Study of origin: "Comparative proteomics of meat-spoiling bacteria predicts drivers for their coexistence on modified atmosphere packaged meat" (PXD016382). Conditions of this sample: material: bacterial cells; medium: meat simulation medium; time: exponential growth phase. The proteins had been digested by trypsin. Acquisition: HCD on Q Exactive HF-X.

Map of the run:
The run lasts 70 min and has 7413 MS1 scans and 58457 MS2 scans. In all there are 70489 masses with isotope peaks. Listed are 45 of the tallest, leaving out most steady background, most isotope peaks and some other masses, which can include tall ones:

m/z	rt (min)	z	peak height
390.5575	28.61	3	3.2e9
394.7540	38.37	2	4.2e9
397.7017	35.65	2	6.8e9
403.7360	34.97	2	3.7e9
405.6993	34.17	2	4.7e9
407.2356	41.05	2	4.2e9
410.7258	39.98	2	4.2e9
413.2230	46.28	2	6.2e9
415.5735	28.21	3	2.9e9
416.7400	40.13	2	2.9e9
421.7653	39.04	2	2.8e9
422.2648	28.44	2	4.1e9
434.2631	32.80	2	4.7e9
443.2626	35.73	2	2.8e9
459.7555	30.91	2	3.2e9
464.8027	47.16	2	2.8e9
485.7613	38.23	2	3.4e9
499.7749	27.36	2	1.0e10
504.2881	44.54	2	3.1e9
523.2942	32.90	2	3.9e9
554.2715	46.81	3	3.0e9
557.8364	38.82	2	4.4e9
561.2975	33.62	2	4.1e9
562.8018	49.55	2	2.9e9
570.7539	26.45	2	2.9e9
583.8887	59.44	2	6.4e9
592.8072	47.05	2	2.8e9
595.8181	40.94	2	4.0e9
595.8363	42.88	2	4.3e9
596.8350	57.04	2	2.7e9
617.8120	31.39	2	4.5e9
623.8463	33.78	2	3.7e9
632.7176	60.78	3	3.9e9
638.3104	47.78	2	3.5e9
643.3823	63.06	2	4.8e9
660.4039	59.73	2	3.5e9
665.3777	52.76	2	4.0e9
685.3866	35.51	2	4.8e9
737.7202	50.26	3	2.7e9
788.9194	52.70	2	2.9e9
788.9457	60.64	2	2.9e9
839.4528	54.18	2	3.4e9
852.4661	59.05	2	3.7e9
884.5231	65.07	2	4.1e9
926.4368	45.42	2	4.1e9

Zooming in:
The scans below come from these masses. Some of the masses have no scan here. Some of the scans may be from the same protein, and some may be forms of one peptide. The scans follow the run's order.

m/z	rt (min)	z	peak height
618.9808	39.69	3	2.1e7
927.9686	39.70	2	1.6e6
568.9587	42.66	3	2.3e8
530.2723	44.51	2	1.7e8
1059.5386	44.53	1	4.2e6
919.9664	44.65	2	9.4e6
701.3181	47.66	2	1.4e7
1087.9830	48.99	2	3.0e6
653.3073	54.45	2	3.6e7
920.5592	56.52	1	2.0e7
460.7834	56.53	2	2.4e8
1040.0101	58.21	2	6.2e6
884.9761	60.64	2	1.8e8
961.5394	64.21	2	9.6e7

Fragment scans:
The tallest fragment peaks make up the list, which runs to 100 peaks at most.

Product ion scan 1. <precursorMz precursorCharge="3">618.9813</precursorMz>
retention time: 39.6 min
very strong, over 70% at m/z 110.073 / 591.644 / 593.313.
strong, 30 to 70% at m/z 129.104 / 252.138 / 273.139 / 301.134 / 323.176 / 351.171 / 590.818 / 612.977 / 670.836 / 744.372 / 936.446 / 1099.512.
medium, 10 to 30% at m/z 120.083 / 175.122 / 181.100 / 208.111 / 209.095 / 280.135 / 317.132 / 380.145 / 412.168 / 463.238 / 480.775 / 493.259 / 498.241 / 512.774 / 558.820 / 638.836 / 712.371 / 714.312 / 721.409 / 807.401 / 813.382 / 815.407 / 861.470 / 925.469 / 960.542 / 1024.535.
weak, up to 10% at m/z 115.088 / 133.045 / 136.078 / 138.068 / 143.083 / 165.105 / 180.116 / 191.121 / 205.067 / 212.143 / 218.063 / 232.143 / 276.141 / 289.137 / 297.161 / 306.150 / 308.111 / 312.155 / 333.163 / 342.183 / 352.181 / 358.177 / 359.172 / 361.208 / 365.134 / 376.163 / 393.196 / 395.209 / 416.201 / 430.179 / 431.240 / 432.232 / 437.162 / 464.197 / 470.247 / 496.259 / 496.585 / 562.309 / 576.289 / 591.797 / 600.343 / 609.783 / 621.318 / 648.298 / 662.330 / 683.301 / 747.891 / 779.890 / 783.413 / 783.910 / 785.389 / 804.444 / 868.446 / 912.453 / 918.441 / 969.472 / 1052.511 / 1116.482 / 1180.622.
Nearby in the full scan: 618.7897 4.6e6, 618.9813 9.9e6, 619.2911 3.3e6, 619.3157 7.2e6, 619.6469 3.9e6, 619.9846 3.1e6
Plausible peptides: {"QPAAFC(+57.02)GVVGM(+15.99)KPTYGR": 0.99}
Source protein: Glutamyl-tRNA(Gln) amidotransferase subunit A (gatA, A0A1D2L951)
Identified fragments: 120.083 (immonium F), 133.045 (immonium C(cam)), 136.078 (immonium Y), 175.122 (y1+), 208.111 (b2-H2O+), 209.095 (b2-NH3+), 232.143 (y2+), 280.135 (b3-NH3+), 297.161 (b3+), 317.132 (internal C(+57.02)GV), 333.163 (internal GM(+15.99)K), 351.171 (b4-NH3+), 361.208 (y6++), 365.134 (internal FC(+57.02)G), 395.209 (y3+), 416.201 (internal C(+57.02)GVV), 431.240 (y8-CH4SO++), 432.232 (internal VGM(+15.99)K), 463.238 (y8++), 480.775 (y9-CH4SO++), 496.259 (y4+), 498.241 (b5-NH3+), 512.774 (y9++), 558.820 (y11-CH4SO++), 562.309 (y10++), 576.289 (y5-NH3+), 590.818 (y11++), 593.313 (y5+), 612.977 (precursor-H2O+++), 638.836 (y12-CH4SO++), 670.836 (y12++), 712.371 (y13-CH4SO++), 714.312 (b7-H2O+), 721.409 (y6+), 744.372 (y13++), 747.891 (y14-CH4SO++), 779.890 (y14++), 783.413 (y15-CH4SO++), 783.910 (y15-CH4SO++ 13C), 804.444 (y7-CH4SO+), 813.382 (b8-H2O+), 815.407 (y15++), 861.470 (y8-CH4SO+), 868.446 (y7+), 912.453 (b9-H2O+), 925.469 (y8+), 960.542 (y9-CH4SO+), 969.472 (b10-H2O+), 1024.535 (y9+), 1180.622 (y11+)
Likely also present: HYEWQGFNR (2+, m/z 618.79): 301.134 (b2+), 430.179 (b3+), 493.259 (y4+), 621.318 (y5+), 807.401 (y6+), 936.446 (y7+), 1099.512 (y8+)

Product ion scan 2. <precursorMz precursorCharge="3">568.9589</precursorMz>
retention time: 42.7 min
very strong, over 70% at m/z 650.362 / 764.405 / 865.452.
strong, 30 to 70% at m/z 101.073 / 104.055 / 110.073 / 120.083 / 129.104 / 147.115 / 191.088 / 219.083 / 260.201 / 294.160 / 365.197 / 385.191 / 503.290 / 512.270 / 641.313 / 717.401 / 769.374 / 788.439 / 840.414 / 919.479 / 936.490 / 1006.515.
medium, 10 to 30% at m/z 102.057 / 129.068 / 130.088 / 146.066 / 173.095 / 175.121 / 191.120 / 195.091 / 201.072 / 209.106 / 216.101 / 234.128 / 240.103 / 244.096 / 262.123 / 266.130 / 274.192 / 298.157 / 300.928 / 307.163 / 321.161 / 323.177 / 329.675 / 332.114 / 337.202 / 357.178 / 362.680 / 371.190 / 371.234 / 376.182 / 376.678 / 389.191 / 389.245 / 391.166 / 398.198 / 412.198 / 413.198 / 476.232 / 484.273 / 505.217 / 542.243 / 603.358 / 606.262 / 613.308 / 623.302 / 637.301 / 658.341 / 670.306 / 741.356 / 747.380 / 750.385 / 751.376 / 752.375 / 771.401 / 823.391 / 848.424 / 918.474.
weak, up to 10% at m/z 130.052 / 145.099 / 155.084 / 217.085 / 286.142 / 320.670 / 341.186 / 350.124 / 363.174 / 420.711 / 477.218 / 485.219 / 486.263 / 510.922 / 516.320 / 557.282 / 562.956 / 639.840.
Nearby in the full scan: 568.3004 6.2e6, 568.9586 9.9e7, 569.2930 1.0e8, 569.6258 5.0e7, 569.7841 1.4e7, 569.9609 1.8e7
Plausible peptides: {"VGHAFEQATNFNELK": 0.99}
Source protein: Glutamyl-tRNA(Gln) amidotransferase subunit A (gatA, A0A1D2L951)
Identified fragments: 101.073 (immonium Q), 102.057 (immonium E), 110.073 (immonium H), 120.083 (immonium F), 129.104 (a2+), 130.088 (y1-NH3+), 145.099 (internal AT-CO), 147.115 (y1+), 155.084 (internal AT-H2O), 173.095 (internal AT), 195.091 (internal GH), 209.106 (internal HA), 216.101 (internal TN), 234.128 (internal NF-CO), 244.096 (internal NE), 260.201 (y2+), 262.123 (internal NF), 266.130 (internal GHA), 294.160 (b3+), 321.161 (b6++), 337.202 (a4+), 363.174 (internal TNF), 365.197 (b4+), 371.234 (y3-H2O+), 376.182 (b7-H2O++), 376.678 (b7-NH3++), 385.191 (b7++), 389.245 (y3+), 391.166 (internal FNE), 412.198 (b8-NH3++), 413.198 (internal GHAF), 420.711 (b8++), 477.218 (internal TNFN), 484.273 (a5+), 485.219 (internal HAFE), 486.263 (y4-NH3+), 503.290 (y4+), 512.270 (b5+), 562.956 (precursor-H2O+++), 623.302 (b6-H2O+), 641.313 (b6+), 650.362 (y5+), 747.380 (y6-NH3+), 764.405 (y6+), 769.374 (b7+), 823.391 (b8-NH3+), 840.414 (b8+), 848.424 (y7-NH3+), 865.452 (y7+), 918.474 (y8-H2O+), 936.490 (y8+)

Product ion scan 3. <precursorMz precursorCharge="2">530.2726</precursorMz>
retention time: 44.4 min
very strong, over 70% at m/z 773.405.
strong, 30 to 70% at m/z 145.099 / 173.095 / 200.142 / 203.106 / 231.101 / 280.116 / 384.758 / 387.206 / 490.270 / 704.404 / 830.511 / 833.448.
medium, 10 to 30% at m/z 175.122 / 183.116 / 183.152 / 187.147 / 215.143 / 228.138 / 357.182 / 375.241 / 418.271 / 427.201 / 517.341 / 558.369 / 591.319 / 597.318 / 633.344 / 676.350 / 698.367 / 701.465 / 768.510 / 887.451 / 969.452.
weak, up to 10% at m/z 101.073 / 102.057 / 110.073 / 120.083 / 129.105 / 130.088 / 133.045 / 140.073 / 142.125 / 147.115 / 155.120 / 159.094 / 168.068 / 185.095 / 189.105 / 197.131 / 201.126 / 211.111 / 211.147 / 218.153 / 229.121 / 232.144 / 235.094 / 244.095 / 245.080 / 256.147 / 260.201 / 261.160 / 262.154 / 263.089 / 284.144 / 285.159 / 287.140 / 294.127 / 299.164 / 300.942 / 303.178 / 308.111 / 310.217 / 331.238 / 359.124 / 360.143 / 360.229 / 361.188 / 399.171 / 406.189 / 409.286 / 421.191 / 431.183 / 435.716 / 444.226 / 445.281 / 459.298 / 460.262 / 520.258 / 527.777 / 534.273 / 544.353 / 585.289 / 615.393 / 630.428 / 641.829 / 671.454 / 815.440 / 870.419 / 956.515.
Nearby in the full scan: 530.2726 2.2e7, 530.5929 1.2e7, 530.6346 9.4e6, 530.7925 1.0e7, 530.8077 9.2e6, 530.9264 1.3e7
Plausible peptides: {"TANPWDLSR": 0.99}
Source protein: Glutamyl-tRNA(Gln) amidotransferase subunit A (gatA, A0A1D2L951)
Identified fragments: 145.099 (a2+), 159.094 (immonium W), 173.095 (b2+), 175.122 (y1+), 262.154 (y2+), 287.140 (b3+), 375.241 (y3+), 387.206 (y6++), 399.171 (internal PWD), 435.716 (y7-NH3++), 444.226 (y7++), 490.270 (y4+), 676.350 (y5+), 773.405 (y6+), 870.419 (y7-NH3+), 887.451 (y7+)
Likely also present: TEEAIVSALK (2+, m/z 530.81): 147.115 (y1+), 231.101 (b2+), 260.201 (y2+), 331.238 (y3+), 360.143 (b3+), 418.271 (y4+), 431.183 (b4+), 517.341 (y5+), 630.428 (y6+), 701.465 (y7+), 830.511 (y8+)

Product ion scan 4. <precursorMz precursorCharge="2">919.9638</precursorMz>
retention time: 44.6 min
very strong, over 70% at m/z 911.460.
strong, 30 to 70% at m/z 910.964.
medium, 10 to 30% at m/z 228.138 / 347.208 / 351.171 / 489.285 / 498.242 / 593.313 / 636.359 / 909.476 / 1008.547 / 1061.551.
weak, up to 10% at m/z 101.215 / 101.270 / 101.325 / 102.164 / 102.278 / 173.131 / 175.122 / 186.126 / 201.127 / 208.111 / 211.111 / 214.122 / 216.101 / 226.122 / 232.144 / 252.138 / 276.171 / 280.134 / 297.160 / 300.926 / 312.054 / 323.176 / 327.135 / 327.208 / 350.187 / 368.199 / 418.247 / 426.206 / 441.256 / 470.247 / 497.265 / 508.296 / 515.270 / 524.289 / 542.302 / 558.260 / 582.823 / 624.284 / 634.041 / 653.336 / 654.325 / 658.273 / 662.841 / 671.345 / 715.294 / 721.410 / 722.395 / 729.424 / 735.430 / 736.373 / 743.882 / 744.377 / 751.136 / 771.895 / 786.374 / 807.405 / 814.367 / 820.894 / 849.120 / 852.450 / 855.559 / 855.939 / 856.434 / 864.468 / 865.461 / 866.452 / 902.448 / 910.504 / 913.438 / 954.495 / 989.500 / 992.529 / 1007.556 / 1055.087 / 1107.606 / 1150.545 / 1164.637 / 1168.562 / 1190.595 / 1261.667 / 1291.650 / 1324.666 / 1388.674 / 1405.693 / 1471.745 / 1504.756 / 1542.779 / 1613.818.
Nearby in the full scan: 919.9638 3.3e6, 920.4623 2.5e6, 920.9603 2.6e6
Relative to scan 1, this peptide measures about 16.01 Da lighter. Shared peaks include that scan's b3+, y1+, y2+, y5+ and y6+. Shifted by that mass, divided by the ion's charge: scan 1's y7+ to 852.450, y8+ to 909.476, y9+ to 1008.547, y11+ to 1164.637, y11++ to 582.823.
Plausible peptides: {"QPAAFC(+57.02)GVVGMKPTYGR": 0.90}
Source protein: Glutamyl-tRNA(Gln) amidotransferase subunit A (gatA, A0A1D2L951)
Identified fragments: 175.122 (y1+), 208.111 (b2-H2O+), 226.122 (b2+), 232.144 (y2+), 280.134 (b3-NH3+), 297.160 (b3+), 327.208 (internal KPT), 350.187 (b4-H2O+), 351.171 (b4-NH3+), 368.199 (b4+), 498.242 (b5-NH3+), 515.270 (b5+), 582.823 (y11++), 593.313 (y5+), 654.325 (y12-NH3++), 658.273 (b6-NH3+), 662.841 (y12++), 715.294 (b7-NH3+), 721.410 (y6+), 736.373 (y13++), 771.895 (y14++), 807.405 (y15++), 814.367 (b8-NH3+), 852.450 (y7+), 855.939 (y16++), 856.434 (y16++ 13C), 909.476 (y8+), 910.964 (precursor-H2O++), 911.460 (precursor-NH3++), 913.438 (b9-NH3+), 1008.547 (y9+), 1107.606 (y10+), 1164.637 (y11+), 1324.666 (y12+), 1471.745 (y13+), 1542.779 (y14+), 1613.818 (y15+)

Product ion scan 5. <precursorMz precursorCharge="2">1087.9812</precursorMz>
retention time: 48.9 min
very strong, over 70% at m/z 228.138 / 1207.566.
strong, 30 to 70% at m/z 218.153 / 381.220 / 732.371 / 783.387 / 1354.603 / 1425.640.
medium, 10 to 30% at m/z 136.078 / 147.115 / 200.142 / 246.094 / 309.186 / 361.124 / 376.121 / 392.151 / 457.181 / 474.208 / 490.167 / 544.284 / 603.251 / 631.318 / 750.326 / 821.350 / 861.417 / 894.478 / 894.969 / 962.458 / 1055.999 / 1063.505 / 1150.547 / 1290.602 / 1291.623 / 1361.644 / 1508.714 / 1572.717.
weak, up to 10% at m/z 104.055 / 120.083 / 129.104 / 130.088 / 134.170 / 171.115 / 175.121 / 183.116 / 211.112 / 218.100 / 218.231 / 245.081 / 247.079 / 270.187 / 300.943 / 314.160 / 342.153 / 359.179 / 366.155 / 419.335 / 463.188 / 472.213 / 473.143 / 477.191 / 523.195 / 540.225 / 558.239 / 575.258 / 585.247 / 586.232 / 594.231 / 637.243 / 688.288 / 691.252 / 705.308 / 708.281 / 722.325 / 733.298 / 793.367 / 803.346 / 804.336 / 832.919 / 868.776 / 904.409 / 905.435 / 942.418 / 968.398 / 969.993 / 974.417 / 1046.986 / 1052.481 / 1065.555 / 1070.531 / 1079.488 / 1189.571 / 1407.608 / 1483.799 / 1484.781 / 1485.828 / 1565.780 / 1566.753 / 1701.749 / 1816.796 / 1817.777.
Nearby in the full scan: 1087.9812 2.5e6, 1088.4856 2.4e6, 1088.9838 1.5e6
Plausible peptides: {"LNMDEFAM(+15.99)GSTTETSYYAK": 0.99}
Source protein: Glutamyl-tRNA(Gln) amidotransferase subunit A (gatA, A0A1D2L951)
Identified fragments: 104.055 (immonium M), 120.083 (immonium F), 129.104 (y1-H2O+), 130.088 (y1-NH3+), 136.078 (immonium Y), 147.115 (y1+), 200.142 (a2+), 211.112 (b2-NH3+), 218.100 (internal NM-CO), 218.153 (y2+), 228.138 (b2+), 245.081 (internal DE), 246.094 (internal NM), 247.079 (internal MD), 342.153 (b3-NH3+), 359.179 (b3+), 361.124 (internal NMD), 366.155 (internal FAM(+15.99)), 376.121 (internal MDE), 381.220 (y3+), 392.151 (internal DEF), 457.181 (b4-NH3+), 463.188 (internal DEFA), 474.208 (b4+), 490.167 (internal NMDE), 523.195 (internal MDEF), 544.284 (y4+), 575.258 (a5+), 585.247 (b5-H2O+), 586.232 (b5-NH3+), 603.251 (b5+), 631.318 (y5+), 722.325 (a6+), 732.371 (y6+), 733.298 (b6-NH3+), 750.326 (b6+), 803.346 (b7-H2O+), 804.336 (b7-NH3+), 861.417 (y7+), 942.418 (y17-CH4SO++), 962.458 (y8+), 968.398 (b8+), 974.417 (y17++), 1063.505 (y9+), 1150.547 (y10+), 1207.566 (y11+), 1290.602 (y12-CH4SO+), 1354.603 (y12+), 1361.644 (y13-CH4SO+), 1425.640 (y13+), 1508.714 (y14-CH4SO+), 1572.717 (y14+), 1701.749 (y15+), 1816.796 (y16+)

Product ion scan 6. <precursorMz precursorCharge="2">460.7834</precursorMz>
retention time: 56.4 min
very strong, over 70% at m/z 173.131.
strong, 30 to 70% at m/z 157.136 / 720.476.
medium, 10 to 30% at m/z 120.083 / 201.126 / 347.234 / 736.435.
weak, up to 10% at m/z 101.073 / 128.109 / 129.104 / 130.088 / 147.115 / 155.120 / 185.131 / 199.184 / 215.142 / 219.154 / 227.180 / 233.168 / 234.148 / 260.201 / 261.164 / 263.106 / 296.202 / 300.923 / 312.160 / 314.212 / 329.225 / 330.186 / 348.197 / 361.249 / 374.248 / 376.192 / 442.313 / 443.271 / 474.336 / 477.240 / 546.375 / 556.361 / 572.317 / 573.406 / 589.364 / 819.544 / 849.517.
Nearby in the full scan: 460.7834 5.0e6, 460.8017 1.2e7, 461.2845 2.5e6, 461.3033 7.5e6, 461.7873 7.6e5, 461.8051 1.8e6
Plausible peptides: {"ALFDLTIK": 0.99}
Source protein: Glutamyl-tRNA(Gln) amidotransferase subunit A (gatA, A0A1D2L951)
Identified fragments: 120.083 (immonium F), 129.104 (y1-H2O+), 130.088 (y1-NH3+), 147.115 (y1+), 157.136 (a2+), 185.131 (b2+), 260.201 (y2+), 361.249 (y3+), 376.192 (internal LFD), 474.336 (y4+), 477.240 (internal FDLT), 589.364 (y5+), 736.435 (y6+), 849.517 (y7+)

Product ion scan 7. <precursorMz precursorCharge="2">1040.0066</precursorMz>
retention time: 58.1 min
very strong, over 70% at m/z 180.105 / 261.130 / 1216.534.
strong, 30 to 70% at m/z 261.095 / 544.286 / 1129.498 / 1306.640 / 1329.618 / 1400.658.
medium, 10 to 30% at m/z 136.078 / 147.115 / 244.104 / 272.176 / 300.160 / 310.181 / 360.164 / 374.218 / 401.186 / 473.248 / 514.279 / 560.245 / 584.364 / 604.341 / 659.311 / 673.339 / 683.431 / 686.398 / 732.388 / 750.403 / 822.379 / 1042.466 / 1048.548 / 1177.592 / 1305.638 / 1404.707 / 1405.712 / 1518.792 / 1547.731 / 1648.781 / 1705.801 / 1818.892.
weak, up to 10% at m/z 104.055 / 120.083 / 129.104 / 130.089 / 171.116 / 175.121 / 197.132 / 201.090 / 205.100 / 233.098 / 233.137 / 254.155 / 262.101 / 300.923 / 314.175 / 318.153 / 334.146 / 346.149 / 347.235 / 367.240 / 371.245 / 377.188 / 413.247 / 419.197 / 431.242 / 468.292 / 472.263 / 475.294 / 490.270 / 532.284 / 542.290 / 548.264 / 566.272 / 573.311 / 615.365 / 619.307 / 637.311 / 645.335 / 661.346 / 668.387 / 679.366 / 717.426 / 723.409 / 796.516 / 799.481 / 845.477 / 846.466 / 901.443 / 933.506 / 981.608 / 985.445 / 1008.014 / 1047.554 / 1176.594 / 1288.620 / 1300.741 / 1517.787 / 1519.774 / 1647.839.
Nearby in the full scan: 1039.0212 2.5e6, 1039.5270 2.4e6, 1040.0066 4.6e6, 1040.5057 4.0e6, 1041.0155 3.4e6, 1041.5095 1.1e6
Plausible peptides: {"IM(+15.99)LGTFALSSGYYDAYYK": 0.99}
Source protein: Glutamyl-tRNA(Gln) amidotransferase subunit A (gatA, A0A1D2L951)
Identified fragments: 104.055 (immonium M), 120.083 (immonium F), 129.104 (y1-H2O+), 130.089 (y1-NH3+), 136.078 (immonium Y), 147.115 (y1+), 171.116 (internal LG), 197.132 (b2-CH4SO+), 233.137 (a2+), 261.130 (b2+), 310.181 (y2+), 318.153 (internal M(+15.99)LG), 367.240 (b4-CH4SO+), 374.218 (b3+), 377.188 (internal GTFA), 431.242 (b4+), 468.292 (b5-CH4SO+), 473.248 (y3+), 514.279 (b5-H2O+), 532.284 (b5+), 544.286 (y4+), 659.311 (y5+), 661.346 (b6-H2O+), 679.366 (b6+), 686.398 (b7-CH4SO+), 732.388 (b7-H2O+), 750.403 (b7+), 799.481 (b8-CH4SO+), 822.379 (y6+), 845.477 (b8-H2O+), 985.445 (y7+), 1008.014 (precursor-CH4SO++), 1042.466 (y8+), 1129.498 (y9+), 1216.534 (y10+), 1329.618 (y11+), 1400.658 (y12+), 1547.731 (y13+), 1648.781 (y14+), 1705.801 (y15+), 1818.892 (y16+)
Likely also present: MEVAELVEENSELEQSLK (2+, m/z 1039.02): 261.095 (b2+), 347.235 (y3+), 360.164 (b3+), 475.294 (y4+), 560.245 (b5+), 604.341 (y5+), 717.426 (y6+), 846.466 (y7+), 901.443 (b8+), 933.506 (y8+), 1047.554 (y9+), 1176.594 (y10+), 1305.638 (y11+), 1404.707 (y12+), 1517.787 (y13+)

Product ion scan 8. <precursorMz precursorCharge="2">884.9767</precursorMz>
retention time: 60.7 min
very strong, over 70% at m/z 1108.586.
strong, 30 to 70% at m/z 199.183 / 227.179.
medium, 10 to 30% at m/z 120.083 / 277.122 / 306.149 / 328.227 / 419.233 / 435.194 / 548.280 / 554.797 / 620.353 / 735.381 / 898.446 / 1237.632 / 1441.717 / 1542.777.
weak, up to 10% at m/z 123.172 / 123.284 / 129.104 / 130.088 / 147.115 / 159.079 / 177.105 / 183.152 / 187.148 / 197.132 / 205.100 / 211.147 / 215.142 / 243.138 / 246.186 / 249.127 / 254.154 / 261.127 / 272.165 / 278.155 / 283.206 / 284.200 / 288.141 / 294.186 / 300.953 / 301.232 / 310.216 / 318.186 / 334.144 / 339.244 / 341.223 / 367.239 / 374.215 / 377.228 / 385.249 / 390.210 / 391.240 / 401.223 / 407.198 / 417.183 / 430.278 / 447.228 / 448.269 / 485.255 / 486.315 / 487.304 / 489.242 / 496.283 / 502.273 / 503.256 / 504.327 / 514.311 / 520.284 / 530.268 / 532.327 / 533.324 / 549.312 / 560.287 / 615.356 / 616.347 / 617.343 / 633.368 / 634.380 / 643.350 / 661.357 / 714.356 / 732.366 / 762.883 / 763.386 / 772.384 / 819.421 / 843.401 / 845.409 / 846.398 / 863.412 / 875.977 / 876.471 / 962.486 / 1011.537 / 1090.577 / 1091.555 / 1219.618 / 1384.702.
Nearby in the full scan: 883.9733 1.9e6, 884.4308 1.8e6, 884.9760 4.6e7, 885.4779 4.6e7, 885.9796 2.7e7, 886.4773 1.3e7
Plausible peptides: {"ILTGFEPIYDATAMVK": 0.99}
Source protein: Glutamyl-tRNA(Gln) amidotransferase subunit A (gatA, A0A1D2L951)
Identified fragments: 120.083 (immonium F), 129.104 (y1-H2O+), 130.088 (y1-NH3+), 147.115 (y1+), 159.079 (internal TG), 177.105 (internal GF-CO), 183.152 (internal PI-CO), 187.148 (internal LT-CO), 197.132 (internal LT-H2O), 199.183 (a2+), 205.100 (internal GF), 211.147 (internal PI), 215.142 (internal LT), 227.179 (b2+), 246.186 (y2+), 249.127 (internal FE-CO), 254.154 (internal LTG-H2O), 272.165 (internal LTG), 277.122 (internal FE), 288.141 (internal TGF-H2O), 306.149 (internal TGF), 310.216 (b3-H2O+), 328.227 (b3+), 334.144 (internal GFE), 367.239 (b4-H2O+), 374.215 (internal PIY), 377.228 (y3+), 385.249 (b4+), 419.233 (internal LTGF), 435.194 (internal TGFE), 448.269 (y4+), 489.242 (internal PIYD), 503.256 (internal EPIY), 514.311 (b5-H2O+), 549.312 (y5+), 554.797 (y10++), 620.353 (y6+), 643.350 (b6-H2O+), 735.381 (y7+), 762.883 (y14-H2O++), 763.386 (y14-H2O++ 13C), 819.421 (y15-H2O++), 875.977 (precursor-H2O++), 876.471 (precursor-H2O++ 13C), 898.446 (y8+), 1011.537 (y9+), 1090.577 (y10-H2O+), 1091.555 (y10-NH3+), 1108.586 (y10+), 1219.618 (y11-H2O+), 1237.632 (y11+), 1384.702 (y12+), 1441.717 (y13+), 1542.777 (y14+)

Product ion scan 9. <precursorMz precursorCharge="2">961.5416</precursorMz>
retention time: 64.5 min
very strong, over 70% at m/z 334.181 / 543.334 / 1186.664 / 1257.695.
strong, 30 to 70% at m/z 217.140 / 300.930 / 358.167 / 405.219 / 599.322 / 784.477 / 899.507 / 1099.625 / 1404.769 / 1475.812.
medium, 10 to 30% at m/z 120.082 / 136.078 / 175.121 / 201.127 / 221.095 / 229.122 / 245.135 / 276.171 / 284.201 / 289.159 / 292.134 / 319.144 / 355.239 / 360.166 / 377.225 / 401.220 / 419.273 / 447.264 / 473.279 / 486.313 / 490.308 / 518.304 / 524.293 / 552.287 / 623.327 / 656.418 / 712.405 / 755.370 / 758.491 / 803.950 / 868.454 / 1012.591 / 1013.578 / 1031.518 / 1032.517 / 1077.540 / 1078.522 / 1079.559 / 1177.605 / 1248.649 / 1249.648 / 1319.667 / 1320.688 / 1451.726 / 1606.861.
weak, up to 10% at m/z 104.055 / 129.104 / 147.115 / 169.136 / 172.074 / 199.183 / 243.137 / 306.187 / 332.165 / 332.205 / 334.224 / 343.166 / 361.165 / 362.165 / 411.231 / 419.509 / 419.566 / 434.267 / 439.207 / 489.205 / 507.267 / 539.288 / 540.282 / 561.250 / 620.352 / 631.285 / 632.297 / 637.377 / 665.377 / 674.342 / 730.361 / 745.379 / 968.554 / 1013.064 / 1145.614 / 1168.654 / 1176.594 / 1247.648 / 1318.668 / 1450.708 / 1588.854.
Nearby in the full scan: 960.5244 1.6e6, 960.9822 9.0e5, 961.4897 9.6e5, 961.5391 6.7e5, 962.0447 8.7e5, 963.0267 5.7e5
Plausible peptides: {"YGLIAFASSLDQIGPITR": 0.99}
Source protein: Glutamyl-tRNA(Gln) amidotransferase subunit A (gatA, A0A1D2L951)
Identified fragments: 120.082 (immonium F), 136.078 (immonium Y), 175.121 (y1+), 201.127 (internal SL), 221.095 (b2+), 229.122 (internal LD), 276.171 (y2+), 284.201 (internal GLI), 306.187 (a3+), 334.181 (b3+), 355.239 (internal GLIA), 419.273 (a4+), 447.264 (b4+), 486.313 (y4+), 490.308 (a5+), 518.304 (b5+), 543.334 (y5+), 620.352 (y12-H2O++), 637.377 (a6+), 656.418 (y6+), 665.377 (b6+), 784.477 (y7+), 899.507 (y8+), 1012.591 (y9+), 1099.625 (y10+), 1168.654 (y11-H2O+), 1186.664 (y11+), 1248.649 (b12-H2O+), 1249.648 (b12-H2O+ 13C), 1257.695 (y12+), 1404.769 (y13+), 1475.812 (y14+)

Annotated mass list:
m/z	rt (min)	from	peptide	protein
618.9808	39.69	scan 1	QPAAFC(+57.02)GVVGM(+15.99)KPTYGR	gatA
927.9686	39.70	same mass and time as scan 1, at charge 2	QPAAFC(+57.02)GVVGM(+15.99)KPTYGR	gatA
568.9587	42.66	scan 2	VGHAFEQATNFNELK	gatA
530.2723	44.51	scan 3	TANPWDLSR	gatA
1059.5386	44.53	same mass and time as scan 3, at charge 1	TANPWDLSR	gatA
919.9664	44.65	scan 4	QPAAFC(+57.02)GVVGMKPTYGR	gatA
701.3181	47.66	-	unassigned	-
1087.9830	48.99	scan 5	LNMDEFAM(+15.99)GSTTETSYYAK	gatA
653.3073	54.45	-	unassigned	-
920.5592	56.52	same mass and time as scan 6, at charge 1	ALFDLTIK	gatA
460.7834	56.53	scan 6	ALFDLTIK	gatA
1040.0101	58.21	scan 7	IM(+15.99)LGTFALSSGYYDAYYK	gatA
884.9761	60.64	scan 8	ILTGFEPIYDATAMVK	gatA
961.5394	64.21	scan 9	YGLIAFASSLDQIGPITR	gatA

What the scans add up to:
- Scans 1, 2, 3, 4, 5, 6, 7, 8 and 9: 8 peptides of Glutamyl-tRNA(Gln) amidotransferase subunit A (gatA, A0A1D2L951). These scans cover residues 2-9, 93-108, 120-147, 179-195, 199-216, 357-374 and 466-480 of its 483 residues.